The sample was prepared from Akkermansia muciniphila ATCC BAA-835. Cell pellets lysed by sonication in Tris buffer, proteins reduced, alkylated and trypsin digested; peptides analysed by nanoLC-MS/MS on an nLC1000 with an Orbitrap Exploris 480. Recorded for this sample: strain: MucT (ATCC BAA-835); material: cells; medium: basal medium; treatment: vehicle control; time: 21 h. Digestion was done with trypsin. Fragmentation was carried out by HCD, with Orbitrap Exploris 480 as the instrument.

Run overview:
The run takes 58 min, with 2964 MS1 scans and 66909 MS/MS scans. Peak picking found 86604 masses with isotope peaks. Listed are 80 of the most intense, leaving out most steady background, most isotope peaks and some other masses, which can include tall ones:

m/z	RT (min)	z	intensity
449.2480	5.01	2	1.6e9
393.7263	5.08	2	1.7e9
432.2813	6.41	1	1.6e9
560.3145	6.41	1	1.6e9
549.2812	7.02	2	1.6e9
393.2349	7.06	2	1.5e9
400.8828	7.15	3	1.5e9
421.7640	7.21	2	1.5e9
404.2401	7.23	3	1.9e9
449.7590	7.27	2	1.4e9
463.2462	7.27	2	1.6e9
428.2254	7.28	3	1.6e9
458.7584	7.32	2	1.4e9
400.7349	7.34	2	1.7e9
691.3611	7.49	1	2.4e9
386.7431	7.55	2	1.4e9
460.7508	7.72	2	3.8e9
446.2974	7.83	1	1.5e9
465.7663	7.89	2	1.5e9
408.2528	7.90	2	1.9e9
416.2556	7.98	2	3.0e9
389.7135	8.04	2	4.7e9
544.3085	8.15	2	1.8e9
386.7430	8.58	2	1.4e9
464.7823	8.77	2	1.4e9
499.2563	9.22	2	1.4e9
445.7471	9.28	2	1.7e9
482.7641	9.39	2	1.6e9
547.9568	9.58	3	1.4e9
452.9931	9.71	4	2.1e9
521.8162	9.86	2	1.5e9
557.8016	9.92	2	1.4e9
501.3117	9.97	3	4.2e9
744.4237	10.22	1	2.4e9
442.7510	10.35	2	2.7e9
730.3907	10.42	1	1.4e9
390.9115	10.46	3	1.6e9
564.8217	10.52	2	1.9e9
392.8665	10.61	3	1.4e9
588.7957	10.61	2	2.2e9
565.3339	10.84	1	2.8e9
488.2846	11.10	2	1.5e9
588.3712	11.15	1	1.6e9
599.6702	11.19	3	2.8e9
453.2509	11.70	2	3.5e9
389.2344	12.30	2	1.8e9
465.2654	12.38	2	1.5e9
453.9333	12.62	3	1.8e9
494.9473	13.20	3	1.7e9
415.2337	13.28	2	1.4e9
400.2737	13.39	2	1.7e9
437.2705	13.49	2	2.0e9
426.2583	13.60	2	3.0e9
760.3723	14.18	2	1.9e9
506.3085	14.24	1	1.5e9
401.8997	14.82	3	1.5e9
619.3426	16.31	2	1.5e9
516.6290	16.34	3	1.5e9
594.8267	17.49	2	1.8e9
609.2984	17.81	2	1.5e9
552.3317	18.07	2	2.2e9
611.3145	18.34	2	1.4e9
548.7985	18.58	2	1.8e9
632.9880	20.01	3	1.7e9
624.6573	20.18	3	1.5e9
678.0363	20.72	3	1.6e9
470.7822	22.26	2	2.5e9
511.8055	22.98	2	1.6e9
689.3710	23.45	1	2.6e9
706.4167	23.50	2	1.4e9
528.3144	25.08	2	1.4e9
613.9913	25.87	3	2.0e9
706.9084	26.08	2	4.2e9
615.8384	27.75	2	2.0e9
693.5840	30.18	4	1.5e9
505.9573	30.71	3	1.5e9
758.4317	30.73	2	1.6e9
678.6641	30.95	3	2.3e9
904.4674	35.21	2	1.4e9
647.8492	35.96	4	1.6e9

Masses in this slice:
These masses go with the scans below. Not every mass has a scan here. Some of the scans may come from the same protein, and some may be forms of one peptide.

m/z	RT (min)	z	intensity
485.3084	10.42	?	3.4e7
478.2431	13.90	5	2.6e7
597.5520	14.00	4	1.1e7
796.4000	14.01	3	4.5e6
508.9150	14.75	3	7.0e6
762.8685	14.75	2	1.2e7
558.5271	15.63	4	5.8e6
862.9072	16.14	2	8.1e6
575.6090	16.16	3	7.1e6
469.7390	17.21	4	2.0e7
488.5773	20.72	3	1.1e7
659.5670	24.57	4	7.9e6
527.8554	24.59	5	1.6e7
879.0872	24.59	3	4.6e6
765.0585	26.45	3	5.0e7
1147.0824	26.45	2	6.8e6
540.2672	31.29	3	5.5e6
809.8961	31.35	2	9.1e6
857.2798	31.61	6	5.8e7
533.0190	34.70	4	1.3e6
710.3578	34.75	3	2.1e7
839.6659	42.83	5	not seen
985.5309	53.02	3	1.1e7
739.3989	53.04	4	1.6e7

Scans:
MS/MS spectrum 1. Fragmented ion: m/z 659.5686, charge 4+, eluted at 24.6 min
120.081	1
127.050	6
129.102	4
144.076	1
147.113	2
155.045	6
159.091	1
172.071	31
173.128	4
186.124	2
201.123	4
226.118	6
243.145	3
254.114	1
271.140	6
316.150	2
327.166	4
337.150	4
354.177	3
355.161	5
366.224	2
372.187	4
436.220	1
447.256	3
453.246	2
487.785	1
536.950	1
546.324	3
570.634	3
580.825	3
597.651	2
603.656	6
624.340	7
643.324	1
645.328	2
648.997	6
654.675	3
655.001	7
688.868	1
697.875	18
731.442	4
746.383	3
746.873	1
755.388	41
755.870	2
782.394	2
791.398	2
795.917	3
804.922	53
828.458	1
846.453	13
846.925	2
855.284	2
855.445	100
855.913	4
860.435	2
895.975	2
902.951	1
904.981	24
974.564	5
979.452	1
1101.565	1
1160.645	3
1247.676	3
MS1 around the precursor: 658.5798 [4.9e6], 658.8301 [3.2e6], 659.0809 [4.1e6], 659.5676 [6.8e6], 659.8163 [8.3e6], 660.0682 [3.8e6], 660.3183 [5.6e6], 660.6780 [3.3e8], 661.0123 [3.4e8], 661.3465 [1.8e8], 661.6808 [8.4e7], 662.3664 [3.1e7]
Ions assigned: {"y11(2+)": 643.324, "y15(2+)": 902.951, "b14-H2O(2+)": 855.913, "imm. F": 120.081, "imm. W": 159.091}
Peptide candidates:
* HWHGAQNPQFFKSYGMMDGIKR (confidence 60%)
* MEKATVHGAIEFSSQGGNMNSIQAK (confidence 10%)
* something unlisted (confidence 30%)
The evidence is split between these peptides.
Protein: Sulfatase (Amuc_0451, B2UNH7), if the peptide is right

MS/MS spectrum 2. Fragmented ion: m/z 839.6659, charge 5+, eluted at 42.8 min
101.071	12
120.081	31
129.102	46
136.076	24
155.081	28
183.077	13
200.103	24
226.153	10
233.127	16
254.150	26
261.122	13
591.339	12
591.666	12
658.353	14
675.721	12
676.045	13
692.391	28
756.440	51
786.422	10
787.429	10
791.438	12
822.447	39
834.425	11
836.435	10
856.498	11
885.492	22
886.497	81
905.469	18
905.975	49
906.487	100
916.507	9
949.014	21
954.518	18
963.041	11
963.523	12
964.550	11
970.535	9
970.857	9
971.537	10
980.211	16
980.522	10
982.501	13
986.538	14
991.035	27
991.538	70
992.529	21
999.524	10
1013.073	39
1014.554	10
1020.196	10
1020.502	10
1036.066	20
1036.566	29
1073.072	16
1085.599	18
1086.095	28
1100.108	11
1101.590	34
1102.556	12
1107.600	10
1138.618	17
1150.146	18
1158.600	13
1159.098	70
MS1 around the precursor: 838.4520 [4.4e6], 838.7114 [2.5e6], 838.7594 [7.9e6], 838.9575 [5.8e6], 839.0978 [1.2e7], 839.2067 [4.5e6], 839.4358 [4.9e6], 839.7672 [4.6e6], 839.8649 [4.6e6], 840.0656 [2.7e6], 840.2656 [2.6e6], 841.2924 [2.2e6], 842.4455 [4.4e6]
Ions assigned: {"y15(2+)": 756.440, "y17(2+)": 886.497, "y17(3+)": 591.339, "y19(2+)": 964.550, "y20(2+)": 1013.073, "y20(3+)": 675.721, "y29(3+)": 970.535, "b7": 791.438, "b8": 954.518, "b10": 1138.618, "b18(2+)": 986.538, "b19(2+)": 1036.066, "b20(2+)": 1085.599, "y1-H2O": 129.102, "internal-VPG": 254.150, "imm. Q": 101.071, "imm. F": 120.081, "imm. Y": 136.076, "b19(2+)+i": 1036.566, "b20(2+)+i": 1086.095}
Peptide candidates:
* TGKPFFLYLAFPAPHGNLVVPGVPYPSGGGLKGGLQWVKK (confidence 90%)
Protein: Sulfatase (Amuc_0451, B2UNH7)

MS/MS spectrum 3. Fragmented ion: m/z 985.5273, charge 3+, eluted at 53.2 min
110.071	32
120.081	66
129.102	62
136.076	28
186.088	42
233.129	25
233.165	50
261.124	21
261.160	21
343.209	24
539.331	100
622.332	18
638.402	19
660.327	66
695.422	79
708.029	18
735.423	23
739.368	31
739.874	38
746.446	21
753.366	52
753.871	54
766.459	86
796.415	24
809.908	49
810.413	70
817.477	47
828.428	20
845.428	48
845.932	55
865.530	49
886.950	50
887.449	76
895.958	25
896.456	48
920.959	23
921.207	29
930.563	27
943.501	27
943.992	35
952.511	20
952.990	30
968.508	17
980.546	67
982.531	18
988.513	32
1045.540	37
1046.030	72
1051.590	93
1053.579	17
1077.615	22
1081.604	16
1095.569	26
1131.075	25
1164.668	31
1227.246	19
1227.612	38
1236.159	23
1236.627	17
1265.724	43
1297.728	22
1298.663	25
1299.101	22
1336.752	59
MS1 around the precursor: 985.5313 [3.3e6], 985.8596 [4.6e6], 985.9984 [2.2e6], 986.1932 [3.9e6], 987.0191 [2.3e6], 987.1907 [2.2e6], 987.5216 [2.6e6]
Ions assigned: {"y3": 343.209, "y5": 539.331, "y6": 638.402, "y7": 695.422, "y8": 766.459, "y9": 865.530, "y10": 980.546, "y11": 1051.590, "y12": 1164.668, "y13": 1265.724, "y14": 1336.752, "b2": 186.088, "b6": 622.332, "b7": 735.423, "b12(2+)": 660.327, "b13(2+)": 753.366, "b14(2+)": 809.908, "b15(2+)": 845.428, "b16(2+)": 895.958, "b17(2+)": 952.511, "b19(2+)": 1045.540, "b16-H2O(2+)": 886.950, "b16-NH3(2+)": 887.449, "b17-H2O(2+)": 943.501, "b17-NH3(2+)": 943.992, "imm. H": 110.071, "imm. F": 120.081, "b13(2+)+i": 753.871, "b14(2+)+i": 810.413, "b15(2+)+i": 845.932, "b16(2+)+i": 896.456}
Peptide candidates:
* GQVSLHLGQFHDWLATLADVAGVPVPAR (confidence 99%)
Protein: Sulfatase (Amuc_0451, B2UNH7)

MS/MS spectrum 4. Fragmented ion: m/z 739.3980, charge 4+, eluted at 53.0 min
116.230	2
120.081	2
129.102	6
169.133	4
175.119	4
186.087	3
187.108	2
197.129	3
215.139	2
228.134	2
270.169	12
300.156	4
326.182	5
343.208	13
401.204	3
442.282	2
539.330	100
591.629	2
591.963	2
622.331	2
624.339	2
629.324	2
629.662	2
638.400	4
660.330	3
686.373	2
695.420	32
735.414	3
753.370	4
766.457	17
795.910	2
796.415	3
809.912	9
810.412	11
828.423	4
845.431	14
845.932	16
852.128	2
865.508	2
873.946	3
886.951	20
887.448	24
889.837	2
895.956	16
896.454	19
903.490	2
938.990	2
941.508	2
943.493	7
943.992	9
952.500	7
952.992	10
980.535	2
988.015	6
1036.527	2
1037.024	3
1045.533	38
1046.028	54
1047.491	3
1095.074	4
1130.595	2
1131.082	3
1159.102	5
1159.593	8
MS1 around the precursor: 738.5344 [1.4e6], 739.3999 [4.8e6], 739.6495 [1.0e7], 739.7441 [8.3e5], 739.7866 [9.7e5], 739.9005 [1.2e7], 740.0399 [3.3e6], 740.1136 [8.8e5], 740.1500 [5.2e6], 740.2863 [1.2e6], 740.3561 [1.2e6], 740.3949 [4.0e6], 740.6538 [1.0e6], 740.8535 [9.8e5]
Same neutral mass as scan 3, in a different charge state and at about the same time. The peaks in common include scan 3's b16(2+), b17(2+), b19(2+), y3, y5, y6, y7 and y8.
Ions assigned: {"y1": 175.119, "y3": 343.208, "y4": 442.282, "y5": 539.330, "y5(2+)": 270.169, "y6": 638.400, "y7": 695.420, "y8": 766.457, "b2": 186.087, "b6": 622.331, "b7": 735.414, "b12(2+)": 660.330, "b13(2+)": 753.370, "b14(2+)": 809.912, "b15(2+)": 845.431, "b16(2+)": 895.956, "b17(2+)": 952.500, "b18(2+)": 988.015, "b19(2+)": 1045.533, "b20(2+)": 1095.074, "b21(2+)": 1130.595, "b22(2+)": 1159.102, "y3-NH3": 326.182, "b16-H2O(2+)": 886.951, "b16-NH3(2+)": 887.448, "b17-H2O(2+)": 943.493, "b17-NH3(2+)": 943.992, "b19-H2O(2+)": 1036.527, "b19-NH3(2+)": 1037.024, "internal-VP-CO": 169.133, "internal-VS": 187.108, "internal-VP": 197.129, "internal-TL": 215.139, "internal-QV": 228.134, "internal-LAD": 300.156, "internal-TLAD": 401.204, "imm. F": 120.081, "b14(2+)+i": 810.412, "b15(2+)+i": 845.932, "b16(2+)+i": 896.454, "b19(2+)+i": 1046.028}
Peptide candidates:
* GQVSLHLGQFHDWLATLADVAGVPVPAR (confidence 99%)
Protein: Sulfatase (Amuc_0451, B2UNH7)

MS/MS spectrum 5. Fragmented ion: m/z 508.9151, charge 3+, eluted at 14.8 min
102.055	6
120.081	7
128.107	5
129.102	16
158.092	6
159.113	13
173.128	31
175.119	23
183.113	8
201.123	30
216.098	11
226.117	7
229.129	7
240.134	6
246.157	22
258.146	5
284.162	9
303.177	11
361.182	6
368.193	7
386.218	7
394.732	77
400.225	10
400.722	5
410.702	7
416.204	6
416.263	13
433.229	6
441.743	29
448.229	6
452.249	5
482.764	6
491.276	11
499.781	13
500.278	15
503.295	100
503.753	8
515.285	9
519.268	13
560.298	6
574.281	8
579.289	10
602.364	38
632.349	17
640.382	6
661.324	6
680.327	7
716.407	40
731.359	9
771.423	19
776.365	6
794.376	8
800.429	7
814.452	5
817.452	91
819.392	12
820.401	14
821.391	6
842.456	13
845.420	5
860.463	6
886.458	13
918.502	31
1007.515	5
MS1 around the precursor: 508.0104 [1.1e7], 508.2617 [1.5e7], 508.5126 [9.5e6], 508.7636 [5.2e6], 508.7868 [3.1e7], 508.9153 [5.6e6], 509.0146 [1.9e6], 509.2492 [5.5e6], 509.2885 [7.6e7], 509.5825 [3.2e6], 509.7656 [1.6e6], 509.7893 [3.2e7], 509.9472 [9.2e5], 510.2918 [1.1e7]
Ions assigned: {"y1": 175.119, "y2": 246.157, "y3": 361.182, "y5": 579.289, "y6": 680.327, "y7": 794.376, "b2": 258.146, "b7": 731.359, "y1-NH3": 158.092, "y2-NH3": 229.129, "y7-H2O": 776.365, "b2-H2O": 240.134, "imm. E": 102.055, "imm. F": 120.081}
Peptide candidates:
* KEGTESVNTAFDAR (confidence 90%)
Protein: Sulfatase (Amuc_0451, B2UNH7)
Likely also present: VTTNVSLAGR/2 at m/z 509.29, with b2 201.123, y3 303.177, y4 416.263, y5 503.295, b5 515.285, y6 602.364, y7 716.407, y8 817.452, y9 918.502

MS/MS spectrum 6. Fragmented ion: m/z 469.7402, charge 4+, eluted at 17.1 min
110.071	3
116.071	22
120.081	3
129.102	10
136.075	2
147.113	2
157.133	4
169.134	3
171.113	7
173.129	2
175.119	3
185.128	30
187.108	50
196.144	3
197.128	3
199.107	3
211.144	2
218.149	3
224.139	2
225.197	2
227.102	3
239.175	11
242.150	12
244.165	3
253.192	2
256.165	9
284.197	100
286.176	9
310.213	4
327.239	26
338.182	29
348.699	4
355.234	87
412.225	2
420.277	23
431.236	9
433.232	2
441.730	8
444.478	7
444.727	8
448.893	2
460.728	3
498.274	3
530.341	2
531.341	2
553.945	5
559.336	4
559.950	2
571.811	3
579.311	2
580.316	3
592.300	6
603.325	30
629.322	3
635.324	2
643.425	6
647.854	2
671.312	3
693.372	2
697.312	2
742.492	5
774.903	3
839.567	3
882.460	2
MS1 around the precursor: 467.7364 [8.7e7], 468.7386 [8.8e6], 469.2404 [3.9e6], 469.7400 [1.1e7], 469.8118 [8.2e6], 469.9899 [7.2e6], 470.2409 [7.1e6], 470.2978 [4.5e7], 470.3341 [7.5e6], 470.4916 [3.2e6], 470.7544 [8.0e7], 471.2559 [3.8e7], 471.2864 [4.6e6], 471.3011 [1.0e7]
Ions assigned: {"y1": 175.119, "y4": 431.236, "y5": 559.336, "y6(2+)": 348.699, "y8": 882.460, "y8(2+)": 441.730, "y9(2+)": 498.274, "y10(2+)": 571.811, "y11(2+)": 629.322, "y12(2+)": 693.372, "y13(2+)": 774.903, "y14(3+)": 559.950, "y15(3+)": 592.300, "y15(4+)": 444.478, "b2": 199.107, "a2": 171.113, "imm. H": 110.071, "imm. F": 120.081, "imm. Y": 136.075, "y15(4+)+i": 444.727}
Peptide candidates:
* TPEYKDFLGEHKGAQR (confidence 90%)
Protein: Sulfatase (Amuc_0451, B2UNH7)

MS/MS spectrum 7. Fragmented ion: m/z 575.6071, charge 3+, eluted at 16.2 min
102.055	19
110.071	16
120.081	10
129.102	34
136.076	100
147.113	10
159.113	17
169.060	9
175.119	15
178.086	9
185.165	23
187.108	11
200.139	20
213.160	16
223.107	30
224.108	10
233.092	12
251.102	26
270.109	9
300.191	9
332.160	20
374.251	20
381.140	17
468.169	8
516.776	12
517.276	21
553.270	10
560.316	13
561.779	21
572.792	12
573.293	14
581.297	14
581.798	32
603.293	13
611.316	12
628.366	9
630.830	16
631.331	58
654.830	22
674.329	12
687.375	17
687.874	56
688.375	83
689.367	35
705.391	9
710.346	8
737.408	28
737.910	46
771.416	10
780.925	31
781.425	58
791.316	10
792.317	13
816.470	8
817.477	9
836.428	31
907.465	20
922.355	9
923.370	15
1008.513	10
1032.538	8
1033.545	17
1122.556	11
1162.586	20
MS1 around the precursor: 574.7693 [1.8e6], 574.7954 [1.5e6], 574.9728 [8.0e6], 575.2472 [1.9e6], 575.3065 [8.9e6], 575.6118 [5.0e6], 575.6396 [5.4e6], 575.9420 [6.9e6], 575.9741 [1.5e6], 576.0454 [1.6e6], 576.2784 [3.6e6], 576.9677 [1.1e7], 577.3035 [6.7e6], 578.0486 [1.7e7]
Ions assigned: {"y1": 147.113, "y7": 836.428, "y8": 907.465, "y9": 1008.513, "y10": 1122.556, "y10(2+)": 561.779, "y11(2+)": 611.316, "y12(2+)": 654.830, "y1-H2O": 129.102, "y10-NH3(2+)": 553.270, "y13-H2O(2+)": 710.346, "b2-H2O": 169.060, "b3-H2O": 270.109, "a1": 102.055, "imm. F": 120.081}
Peptide candidates:
* EGTESVNTAFDARAEK (confidence 99%)
Protein: Sulfatase (Amuc_0451, B2UNH7)
Likely also present: YSVLVESEKQADKAR/3 at m/z 574.97, with y1 175.119, b2 251.102, y3 374.251, y5 560.316, y6 688.375, y7 816.470, y9 1032.538

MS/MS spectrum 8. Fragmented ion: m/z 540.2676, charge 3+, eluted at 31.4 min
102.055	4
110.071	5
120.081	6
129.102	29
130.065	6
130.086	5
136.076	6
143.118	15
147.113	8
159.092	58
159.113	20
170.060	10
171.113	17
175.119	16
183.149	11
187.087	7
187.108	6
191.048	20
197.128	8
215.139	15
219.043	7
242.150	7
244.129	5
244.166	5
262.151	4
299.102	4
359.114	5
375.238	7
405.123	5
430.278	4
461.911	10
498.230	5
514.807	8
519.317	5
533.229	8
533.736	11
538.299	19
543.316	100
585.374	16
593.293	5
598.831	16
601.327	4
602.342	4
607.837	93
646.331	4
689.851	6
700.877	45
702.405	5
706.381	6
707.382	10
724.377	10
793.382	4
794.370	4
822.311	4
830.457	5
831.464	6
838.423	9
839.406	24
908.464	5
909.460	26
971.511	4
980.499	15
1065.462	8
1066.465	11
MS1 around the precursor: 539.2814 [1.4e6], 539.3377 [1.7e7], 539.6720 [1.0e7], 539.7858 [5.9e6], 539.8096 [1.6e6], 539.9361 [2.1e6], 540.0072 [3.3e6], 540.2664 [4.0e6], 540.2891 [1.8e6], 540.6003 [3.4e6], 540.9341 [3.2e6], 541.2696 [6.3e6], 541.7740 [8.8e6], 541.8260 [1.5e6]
Ions assigned: {"y1": 175.119, "y5": 585.374, "y9(2+)": 514.807, "y10(2+)": 543.316, "y11(2+)": 607.837, "y12(2+)": 700.877, "b2": 219.043, "b3": 405.123, "y11-H2O(2+)": 598.831, "a2": 191.048, "internal-VP": 197.128, "internal-TL": 215.139, "imm. E": 102.055, "imm. W": 159.092}
Peptide candidates:
* DCWEGGMRVPTLVR (confidence 90%)
Protein: Sulfatase (Amuc_0451, B2UNH7)

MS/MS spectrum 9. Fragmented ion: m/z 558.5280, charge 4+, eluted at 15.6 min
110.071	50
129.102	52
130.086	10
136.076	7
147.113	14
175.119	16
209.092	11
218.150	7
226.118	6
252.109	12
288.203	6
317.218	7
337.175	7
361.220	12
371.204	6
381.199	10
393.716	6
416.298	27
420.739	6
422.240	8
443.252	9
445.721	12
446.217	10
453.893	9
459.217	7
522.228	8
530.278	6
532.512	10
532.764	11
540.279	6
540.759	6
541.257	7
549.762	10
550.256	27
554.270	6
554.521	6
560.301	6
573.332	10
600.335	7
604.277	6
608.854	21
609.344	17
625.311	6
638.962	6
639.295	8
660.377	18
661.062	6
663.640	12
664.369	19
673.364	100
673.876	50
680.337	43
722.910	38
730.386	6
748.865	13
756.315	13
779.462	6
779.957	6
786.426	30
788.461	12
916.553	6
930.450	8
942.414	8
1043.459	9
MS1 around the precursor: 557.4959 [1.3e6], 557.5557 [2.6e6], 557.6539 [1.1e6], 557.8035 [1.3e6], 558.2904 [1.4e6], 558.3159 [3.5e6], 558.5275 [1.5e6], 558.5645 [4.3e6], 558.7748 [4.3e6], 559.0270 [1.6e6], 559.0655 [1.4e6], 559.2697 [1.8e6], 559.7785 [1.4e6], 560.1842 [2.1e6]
Ions assigned: {"y1": 147.113, "y2": 218.150, "y3": 317.218, "y12(2+)": 680.337, "y12(3+)": 453.893, "y13(2+)": 748.865, "y16(3+)": 625.311, "b4": 459.217, "b16(3+)": 638.962, "y1-H2O": 129.102, "y1-NH3": 130.086, "b2-NH3": 226.118, "b5-H2O": 604.277, "parent-NH3(4+)": 554.270, "imm. H": 110.071, "imm. Y": 136.076, "parent-NH3(4+)+i": 554.521, "b16(3+)+i": 639.295}
Peptide candidates:
* NKDTYIHPDNSRFPNDVAK (confidence 90%)
Protein: Sulfatase (Amuc_0451, B2UNH7)
Likely also present: NHPPLNLVEATQKKEDIRK/4 at m/z 558.31, with b2 252.109, y3 416.298, b4 446.217, b7 786.426, y6 788.461, y7 916.553

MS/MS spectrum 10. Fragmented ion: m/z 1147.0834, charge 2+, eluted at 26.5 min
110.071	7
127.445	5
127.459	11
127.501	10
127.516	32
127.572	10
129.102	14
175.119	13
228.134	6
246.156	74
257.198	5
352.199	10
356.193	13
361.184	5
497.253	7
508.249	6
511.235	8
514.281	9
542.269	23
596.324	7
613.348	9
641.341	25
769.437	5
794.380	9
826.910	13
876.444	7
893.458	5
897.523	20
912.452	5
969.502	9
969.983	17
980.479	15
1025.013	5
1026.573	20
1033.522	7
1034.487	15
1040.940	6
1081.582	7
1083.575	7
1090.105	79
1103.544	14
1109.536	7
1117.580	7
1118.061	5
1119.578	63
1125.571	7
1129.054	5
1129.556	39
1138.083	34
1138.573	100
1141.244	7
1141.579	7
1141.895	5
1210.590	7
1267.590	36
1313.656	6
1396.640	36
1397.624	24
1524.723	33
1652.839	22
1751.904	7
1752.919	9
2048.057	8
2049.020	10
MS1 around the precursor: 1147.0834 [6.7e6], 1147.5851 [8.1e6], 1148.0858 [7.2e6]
Against scan 5, the neutral mass is about 768.43 Da heavier. The peaks in common include scan 5's y1, y2, y3 and y7. Moved by the same mass: that scan's b2 to 1026.573 (b9 here).
Ions assigned: {"y1": 175.119, "y2": 246.156, "y3": 361.184, "y4": 508.249, "y7": 794.380, "y8": 893.458, "y9": 980.479, "y10": 1109.536, "y11": 1210.590, "y12": 1267.590, "y13": 1396.640, "y14": 1524.723, "y15": 1652.839, "y15(2+)": 826.910, "y16": 1751.904, "y16(2+)": 876.444, "y17(2+)": 969.502, "y18(2+)": 1033.522, "b3": 228.134, "b4": 356.193, "b5": 542.269, "b6": 641.341, "b7": 769.437, "b8": 897.523, "b9": 1026.573, "b10": 1083.575, "y18-H2O": 2048.057, "y18-NH3": 2049.020, "y18-NH3(2+)": 1025.013, "a5": 514.281, "a6": 613.348, "parent-H2O(2+)": 1138.083, "parent-NH3(2+)": 1138.573, "internal-KK": 257.198, "y16+i": 1752.919}
Peptide candidates:
* GGLQWVKKEGTESVNTAFDAR (confidence 99%)
Protein: Sulfatase (Amuc_0451, B2UNH7)

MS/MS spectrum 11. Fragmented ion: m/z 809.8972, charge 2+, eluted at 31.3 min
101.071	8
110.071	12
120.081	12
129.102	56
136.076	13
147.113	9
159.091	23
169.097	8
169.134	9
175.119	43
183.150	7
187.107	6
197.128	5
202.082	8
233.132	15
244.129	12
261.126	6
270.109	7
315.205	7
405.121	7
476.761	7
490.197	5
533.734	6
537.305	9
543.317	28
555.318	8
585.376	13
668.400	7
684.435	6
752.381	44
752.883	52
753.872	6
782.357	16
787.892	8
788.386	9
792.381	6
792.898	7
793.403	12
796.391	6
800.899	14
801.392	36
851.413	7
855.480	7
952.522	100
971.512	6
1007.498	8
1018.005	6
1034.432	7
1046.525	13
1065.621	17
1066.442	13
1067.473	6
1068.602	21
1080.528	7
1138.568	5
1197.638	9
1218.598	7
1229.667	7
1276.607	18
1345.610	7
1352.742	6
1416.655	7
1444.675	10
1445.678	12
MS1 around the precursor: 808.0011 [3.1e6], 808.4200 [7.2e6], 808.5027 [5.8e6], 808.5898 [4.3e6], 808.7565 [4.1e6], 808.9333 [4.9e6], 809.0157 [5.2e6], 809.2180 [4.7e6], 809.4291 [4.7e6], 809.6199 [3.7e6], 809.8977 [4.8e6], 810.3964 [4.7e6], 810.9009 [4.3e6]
Same neutral mass as scan 8, in a different charge state and at about the same time. Shared peaks include that scan's b3, y1, y5 and y10(2+).
Ions assigned: {"y1": 175.119, "y5": 585.376, "y6": 684.435, "y10(2+)": 543.317, "y13(2+)": 752.381, "b3": 405.121, "b9": 1034.432, "b12": 1345.610, "b13": 1444.675, "y10-NH3": 1068.602, "y11-NH3": 1197.638, "parent-H2O(2+)": 800.899, "parent-NH3(2+)": 801.392, "imm. W": 159.091, "y13(2+)+i": 752.883, "b13+i": 1445.678}
Peptide candidates:
* DCWEGGMRVPTLVR (confidence 99%)
Protein: Sulfatase (Amuc_0451, B2UNH7)

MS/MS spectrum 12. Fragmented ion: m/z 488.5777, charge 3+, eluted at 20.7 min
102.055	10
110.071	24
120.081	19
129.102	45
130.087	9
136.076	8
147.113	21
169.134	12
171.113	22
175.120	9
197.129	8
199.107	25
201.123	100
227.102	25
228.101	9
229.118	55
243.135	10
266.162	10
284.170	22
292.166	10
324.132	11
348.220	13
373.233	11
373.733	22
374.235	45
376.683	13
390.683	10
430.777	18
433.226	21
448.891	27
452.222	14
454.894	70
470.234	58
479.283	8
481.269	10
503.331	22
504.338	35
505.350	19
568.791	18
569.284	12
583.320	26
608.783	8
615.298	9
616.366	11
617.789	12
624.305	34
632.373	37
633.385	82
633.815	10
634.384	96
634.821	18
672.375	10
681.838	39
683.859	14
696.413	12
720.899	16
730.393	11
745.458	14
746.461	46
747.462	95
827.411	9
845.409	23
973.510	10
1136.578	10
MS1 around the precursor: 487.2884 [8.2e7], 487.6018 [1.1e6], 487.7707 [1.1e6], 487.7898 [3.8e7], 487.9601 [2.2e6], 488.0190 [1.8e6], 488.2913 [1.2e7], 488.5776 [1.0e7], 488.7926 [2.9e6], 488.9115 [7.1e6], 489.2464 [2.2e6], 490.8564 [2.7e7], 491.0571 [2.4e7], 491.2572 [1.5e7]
Relative to scan 6, this peptide measures about 412.22 Da lighter. Shared peaks include scan 6's b2. Shifted by that mass, divided by the ion's charge: scan 6's y5 to 147.113 (y1 here), y8 to 470.234 (y4 here), y9(2+) to 292.166 (y5(2+) here), y13(2+) to 568.791 (y9(2+) here), y15(3+) to 454.894 (y11(3+) here).
Ions assigned: {"y1": 147.113, "y2": 284.170, "y4": 470.234, "y5": 583.320, "y5(2+)": 292.166, "y6": 730.393, "y7": 845.409, "y8": 973.510, "y9": 1136.578, "y9(2+)": 568.791, "y11(2+)": 681.838, "y11(3+)": 454.894, "b2": 199.107, "y1-H2O": 129.102, "y1-NH3": 130.087, "y2-H2O": 266.162, "y4-H2O": 452.222, "y7-H2O": 827.411, "y10-H2O(2+)": 624.305, "a2": 171.113, "internal-GEH": 324.132, "imm. E": 102.055, "imm. H": 110.071, "imm. F": 120.081, "imm. Y": 136.076}
Peptide candidates:
* TPEYKDFLGEHK (confidence 99%)
Protein: Sulfatase (Amuc_0451, B2UNH7)

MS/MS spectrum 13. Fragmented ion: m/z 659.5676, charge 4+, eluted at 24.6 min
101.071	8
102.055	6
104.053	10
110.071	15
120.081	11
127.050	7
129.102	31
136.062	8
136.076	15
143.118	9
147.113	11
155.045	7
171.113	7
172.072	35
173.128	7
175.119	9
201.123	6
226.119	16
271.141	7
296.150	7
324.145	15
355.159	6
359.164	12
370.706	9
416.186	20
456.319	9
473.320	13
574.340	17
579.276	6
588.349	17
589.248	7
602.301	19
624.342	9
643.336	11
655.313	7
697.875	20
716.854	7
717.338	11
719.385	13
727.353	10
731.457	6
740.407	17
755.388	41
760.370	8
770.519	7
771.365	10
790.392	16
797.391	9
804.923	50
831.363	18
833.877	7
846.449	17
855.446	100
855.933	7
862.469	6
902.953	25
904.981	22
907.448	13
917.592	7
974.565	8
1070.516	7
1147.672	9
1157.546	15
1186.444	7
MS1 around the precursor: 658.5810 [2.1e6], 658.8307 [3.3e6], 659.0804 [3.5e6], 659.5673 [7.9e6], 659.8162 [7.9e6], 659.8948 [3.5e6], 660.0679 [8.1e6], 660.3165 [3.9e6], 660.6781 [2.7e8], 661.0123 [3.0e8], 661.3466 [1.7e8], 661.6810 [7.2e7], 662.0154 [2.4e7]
Ions assigned: {"y1": 175.119, "y4": 473.320, "y5": 588.349, "y6": 719.385, "y8": 907.448, "y9": 1070.516, "y10": 1157.546, "y10(2+)": 579.276, "y12(2+)": 716.854, "y13(2+)": 790.392, "y15(2+)": 902.953, "y15(3+)": 602.301, "b2": 324.145, "b6(2+)": 359.164, "b7": 831.363, "b7(2+)": 416.186, "a2": 296.150, "parent-NH3(4+)": 655.313, "imm. Q": 101.071, "imm. M": 104.053, "imm. H": 110.071, "imm. F": 120.081, "imm. Y": 136.076}
Peptide candidates:
* HWHGAQNPQFFKSYGMMDGIKR (confidence 99%)
Protein: Sulfatase (Amuc_0451, B2UNH7)

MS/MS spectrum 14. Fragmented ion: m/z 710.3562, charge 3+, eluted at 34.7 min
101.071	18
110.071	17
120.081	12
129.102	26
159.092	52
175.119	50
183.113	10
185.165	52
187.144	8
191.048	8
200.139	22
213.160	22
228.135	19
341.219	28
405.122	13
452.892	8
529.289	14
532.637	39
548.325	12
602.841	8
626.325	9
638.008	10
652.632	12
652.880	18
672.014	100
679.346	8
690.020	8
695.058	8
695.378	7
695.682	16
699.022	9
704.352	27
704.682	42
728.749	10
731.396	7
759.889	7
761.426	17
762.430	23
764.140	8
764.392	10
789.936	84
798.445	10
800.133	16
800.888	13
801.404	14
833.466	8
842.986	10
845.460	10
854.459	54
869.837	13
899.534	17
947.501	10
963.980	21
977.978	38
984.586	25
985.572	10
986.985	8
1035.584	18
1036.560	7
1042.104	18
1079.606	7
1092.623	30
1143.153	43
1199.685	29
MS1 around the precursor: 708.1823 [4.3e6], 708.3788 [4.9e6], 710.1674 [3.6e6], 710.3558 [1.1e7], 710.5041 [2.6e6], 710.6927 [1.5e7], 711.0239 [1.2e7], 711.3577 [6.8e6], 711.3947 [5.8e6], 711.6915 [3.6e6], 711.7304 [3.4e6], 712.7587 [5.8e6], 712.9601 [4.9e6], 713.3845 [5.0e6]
Relative to scan 8, the neutral mass is about 510.27 Da heavier. Recurring here: that scan's b3 and y1. Shifted by that mass, divided by the ion's charge: scan 8's y10(2+) to 798.445 (y14(2+) here).
Ions assigned: {"y1": 175.119, "y4": 529.289, "y9(2+)": 548.325, "y14(2+)": 798.445, "y17(3+)": 672.014, "b3": 405.122, "b14(2+)": 800.888, "b17(2+)": 977.978, "y13-NH3(2+)": 761.426, "y14-NH3(2+)": 789.936, "y15-NH3(2+)": 854.459, "y16-NH3(2+)": 947.501, "a2": 191.048, "parent-H2O(3+)": 704.352, "parent-NH3(3+)": 704.682, "imm. W": 159.092}
Peptide candidates:
* DCWEGGMRVPTLVRWPAR (confidence 90%)
Protein: Sulfatase (Amuc_0451, B2UNH7)

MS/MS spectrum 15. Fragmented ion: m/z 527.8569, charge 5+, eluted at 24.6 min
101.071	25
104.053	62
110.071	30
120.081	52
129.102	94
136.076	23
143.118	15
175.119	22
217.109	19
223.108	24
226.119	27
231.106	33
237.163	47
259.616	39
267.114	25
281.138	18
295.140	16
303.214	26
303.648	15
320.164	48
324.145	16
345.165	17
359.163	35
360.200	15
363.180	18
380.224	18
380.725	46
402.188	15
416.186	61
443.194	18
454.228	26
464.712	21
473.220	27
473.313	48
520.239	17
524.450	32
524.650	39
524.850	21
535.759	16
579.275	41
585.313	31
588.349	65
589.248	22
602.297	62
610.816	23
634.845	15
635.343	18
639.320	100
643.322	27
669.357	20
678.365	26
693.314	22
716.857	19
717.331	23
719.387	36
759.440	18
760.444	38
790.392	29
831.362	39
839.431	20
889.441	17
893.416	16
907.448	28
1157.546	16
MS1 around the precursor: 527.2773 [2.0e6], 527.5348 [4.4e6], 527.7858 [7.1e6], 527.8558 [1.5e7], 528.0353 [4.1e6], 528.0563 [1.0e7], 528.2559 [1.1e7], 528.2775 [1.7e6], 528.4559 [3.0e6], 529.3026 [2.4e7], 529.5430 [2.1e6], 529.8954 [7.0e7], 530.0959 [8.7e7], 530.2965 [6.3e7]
Same neutral mass as scan 13, in a different charge state and at about the same time. Shared peaks include that scan's y5, y6, y8, y10, y10(2+), y12(2+), y13(2+) and y15(3+).
Ions assigned: {"y1": 175.119, "y2": 303.214, "y4(2+)": 237.163, "y5": 588.349, "y6": 719.387, "y6(2+)": 360.200, "y8": 907.448, "y8(2+)": 454.228, "y9(2+)": 535.759, "y10": 1157.546, "y10(2+)": 579.275, "y11(2+)": 643.322, "y12(2+)": 716.857, "y13(2+)": 790.392, "y15(3+)": 602.297, "b2": 324.145, "b3(2+)": 231.106, "b4(2+)": 259.616, "b6(2+)": 359.163, "b7": 831.362, "b7(2+)": 416.186, "b8(2+)": 464.712, "b15(2+)": 893.416, "y8-H2O": 889.441, "b3-H2O": 443.194, "parent-NH3(5+)": 524.450, "internal-PQ": 226.119, "imm. Q": 101.071, "imm. M": 104.053, "imm. H": 110.071, "imm. F": 120.081, "imm. Y": 136.076, "parent-NH3(5+)+i": 524.650, "parent-NH3(5+)+2i": 524.850}
Peptide candidates:
* HWHGAQNPQFFKSYGMMDGIKR (confidence 99%)
Protein: Sulfatase (Amuc_0451, B2UNH7)

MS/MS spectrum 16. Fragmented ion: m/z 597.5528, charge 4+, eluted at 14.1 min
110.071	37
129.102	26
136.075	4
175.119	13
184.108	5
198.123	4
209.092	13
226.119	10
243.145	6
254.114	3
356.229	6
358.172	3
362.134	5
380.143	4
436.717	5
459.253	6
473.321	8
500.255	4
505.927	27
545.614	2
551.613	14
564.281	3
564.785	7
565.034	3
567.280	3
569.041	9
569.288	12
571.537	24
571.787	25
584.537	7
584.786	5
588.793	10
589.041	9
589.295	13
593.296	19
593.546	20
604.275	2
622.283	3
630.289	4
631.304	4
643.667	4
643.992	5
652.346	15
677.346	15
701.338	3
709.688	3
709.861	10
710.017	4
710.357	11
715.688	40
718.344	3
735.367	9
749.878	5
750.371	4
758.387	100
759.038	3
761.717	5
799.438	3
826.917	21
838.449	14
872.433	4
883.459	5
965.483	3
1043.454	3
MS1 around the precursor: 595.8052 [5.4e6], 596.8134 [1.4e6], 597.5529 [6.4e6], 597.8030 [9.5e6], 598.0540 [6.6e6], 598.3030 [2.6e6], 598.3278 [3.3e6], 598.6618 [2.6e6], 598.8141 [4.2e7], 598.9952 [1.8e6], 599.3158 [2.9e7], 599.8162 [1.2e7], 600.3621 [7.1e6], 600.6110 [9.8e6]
Relative to scan 9, the neutral mass is about 156.10 Da heavier. Moved by the same mass, divided by the ion's charge: scan 9's y3 to 473.321 (y4 here), y12(2+) to 758.387 (y13(2+) here), y12(3+) to 505.927 (y13(3+) here), y13(2+) to 826.917 (y14(2+) here), y16(3+) to 677.346 (y17(3+) here).
Ions assigned: {"y1": 175.119, "y4": 473.321, "y7": 799.438, "y11(2+)": 652.346, "y12(2+)": 709.861, "y13(2+)": 758.387, "y13(3+)": 505.927, "y14(2+)": 826.917, "y14(3+)": 551.613, "y15(2+)": 883.459, "y16(3+)": 643.667, "y17(3+)": 677.346, "y18(3+)": 715.688, "y19(4+)": 569.041, "b2": 243.145, "b3": 358.172, "b5": 622.283, "b6": 735.367, "b7": 872.433, "b7(2+)": 436.717, "y13-NH3(2+)": 749.878, "b2-NH3": 226.119, "b5-H2O": 604.275, "b6-NH3": 718.344, "parent-NH3(4+)": 593.296, "internal-DTY-H2O": 362.134, "internal-DTY": 380.143, "imm. H": 110.071, "imm. Y": 136.075, "y19(4+)+i": 569.288, "parent-NH3(4+)+i": 593.546, "y12(2+)+i": 710.357}
Peptide candidates:
* NKDTYIHPDNSRFPNDVAKR (confidence 99%)
Protein: Sulfatase (Amuc_0451, B2UNH7)

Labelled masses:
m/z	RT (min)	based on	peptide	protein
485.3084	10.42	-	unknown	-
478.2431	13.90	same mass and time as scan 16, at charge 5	NKDTYIHPDNSRFPNDVAKR	Sulfatase (B2UNH7)
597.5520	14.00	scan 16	NKDTYIHPDNSRFPNDVAKR	Sulfatase (B2UNH7)
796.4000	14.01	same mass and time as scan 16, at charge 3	NKDTYIHPDNSRFPNDVAKR	Sulfatase (B2UNH7)
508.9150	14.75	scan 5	KEGTESVNTAFDAR	Sulfatase (B2UNH7)
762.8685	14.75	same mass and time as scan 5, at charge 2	KEGTESVNTAFDAR	Sulfatase (B2UNH7)
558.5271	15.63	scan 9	NKDTYIHPDNSRFPNDVAK	Sulfatase (B2UNH7)
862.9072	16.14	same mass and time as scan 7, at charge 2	EGTESVNTAFDARAEK	Sulfatase (B2UNH7)
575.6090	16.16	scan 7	EGTESVNTAFDARAEK	Sulfatase (B2UNH7)
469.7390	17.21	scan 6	TPEYKDFLGEHKGAQR	Sulfatase (B2UNH7)
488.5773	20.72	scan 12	TPEYKDFLGEHK	Sulfatase (B2UNH7)
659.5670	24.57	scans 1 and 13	HWHGAQNPQFFKSYGMMDGIKR	Sulfatase (B2UNH7)
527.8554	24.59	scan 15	HWHGAQNPQFFKSYGMMDGIKR	Sulfatase (B2UNH7)
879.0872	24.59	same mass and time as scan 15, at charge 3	HWHGAQNPQFFKSYGMMDGIKR	Sulfatase (B2UNH7)
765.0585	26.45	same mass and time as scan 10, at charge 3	GGLQWVKKEGTESVNTAFDAR	Sulfatase (B2UNH7)
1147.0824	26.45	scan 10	GGLQWVKKEGTESVNTAFDAR	Sulfatase (B2UNH7)
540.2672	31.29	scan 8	DCWEGGMRVPTLVR	Sulfatase (B2UNH7)
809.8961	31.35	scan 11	DCWEGGMRVPTLVR	Sulfatase (B2UNH7)
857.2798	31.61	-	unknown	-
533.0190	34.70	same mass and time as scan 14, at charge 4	DCWEGGMRVPTLVRWPAR	Sulfatase (B2UNH7)
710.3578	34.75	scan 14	DCWEGGMRVPTLVRWPAR	Sulfatase (B2UNH7)
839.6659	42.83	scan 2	TGKPFFLYLAFPAPHGNLVVPGVPYPSGGGLKGGLQWVKK	Sulfatase (B2UNH7)
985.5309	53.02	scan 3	GQVSLHLGQFHDWLATLADVAGVPVPAR	Sulfatase (B2UNH7)
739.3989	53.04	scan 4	GQVSLHLGQFHDWLATLADVAGVPVPAR	Sulfatase (B2UNH7)

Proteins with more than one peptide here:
- Scans 2, 3, 4, 5, 6, 7, 8, 9, 10, 11, 12, 13, 14, 15 and 16: 12 peptides of Sulfatase (Amuc_0451, B2UNH7). These scans cover residues 239-314, 362-401, 405-432 and 464-479 of its 719 residues. Scan 1 may belong here too.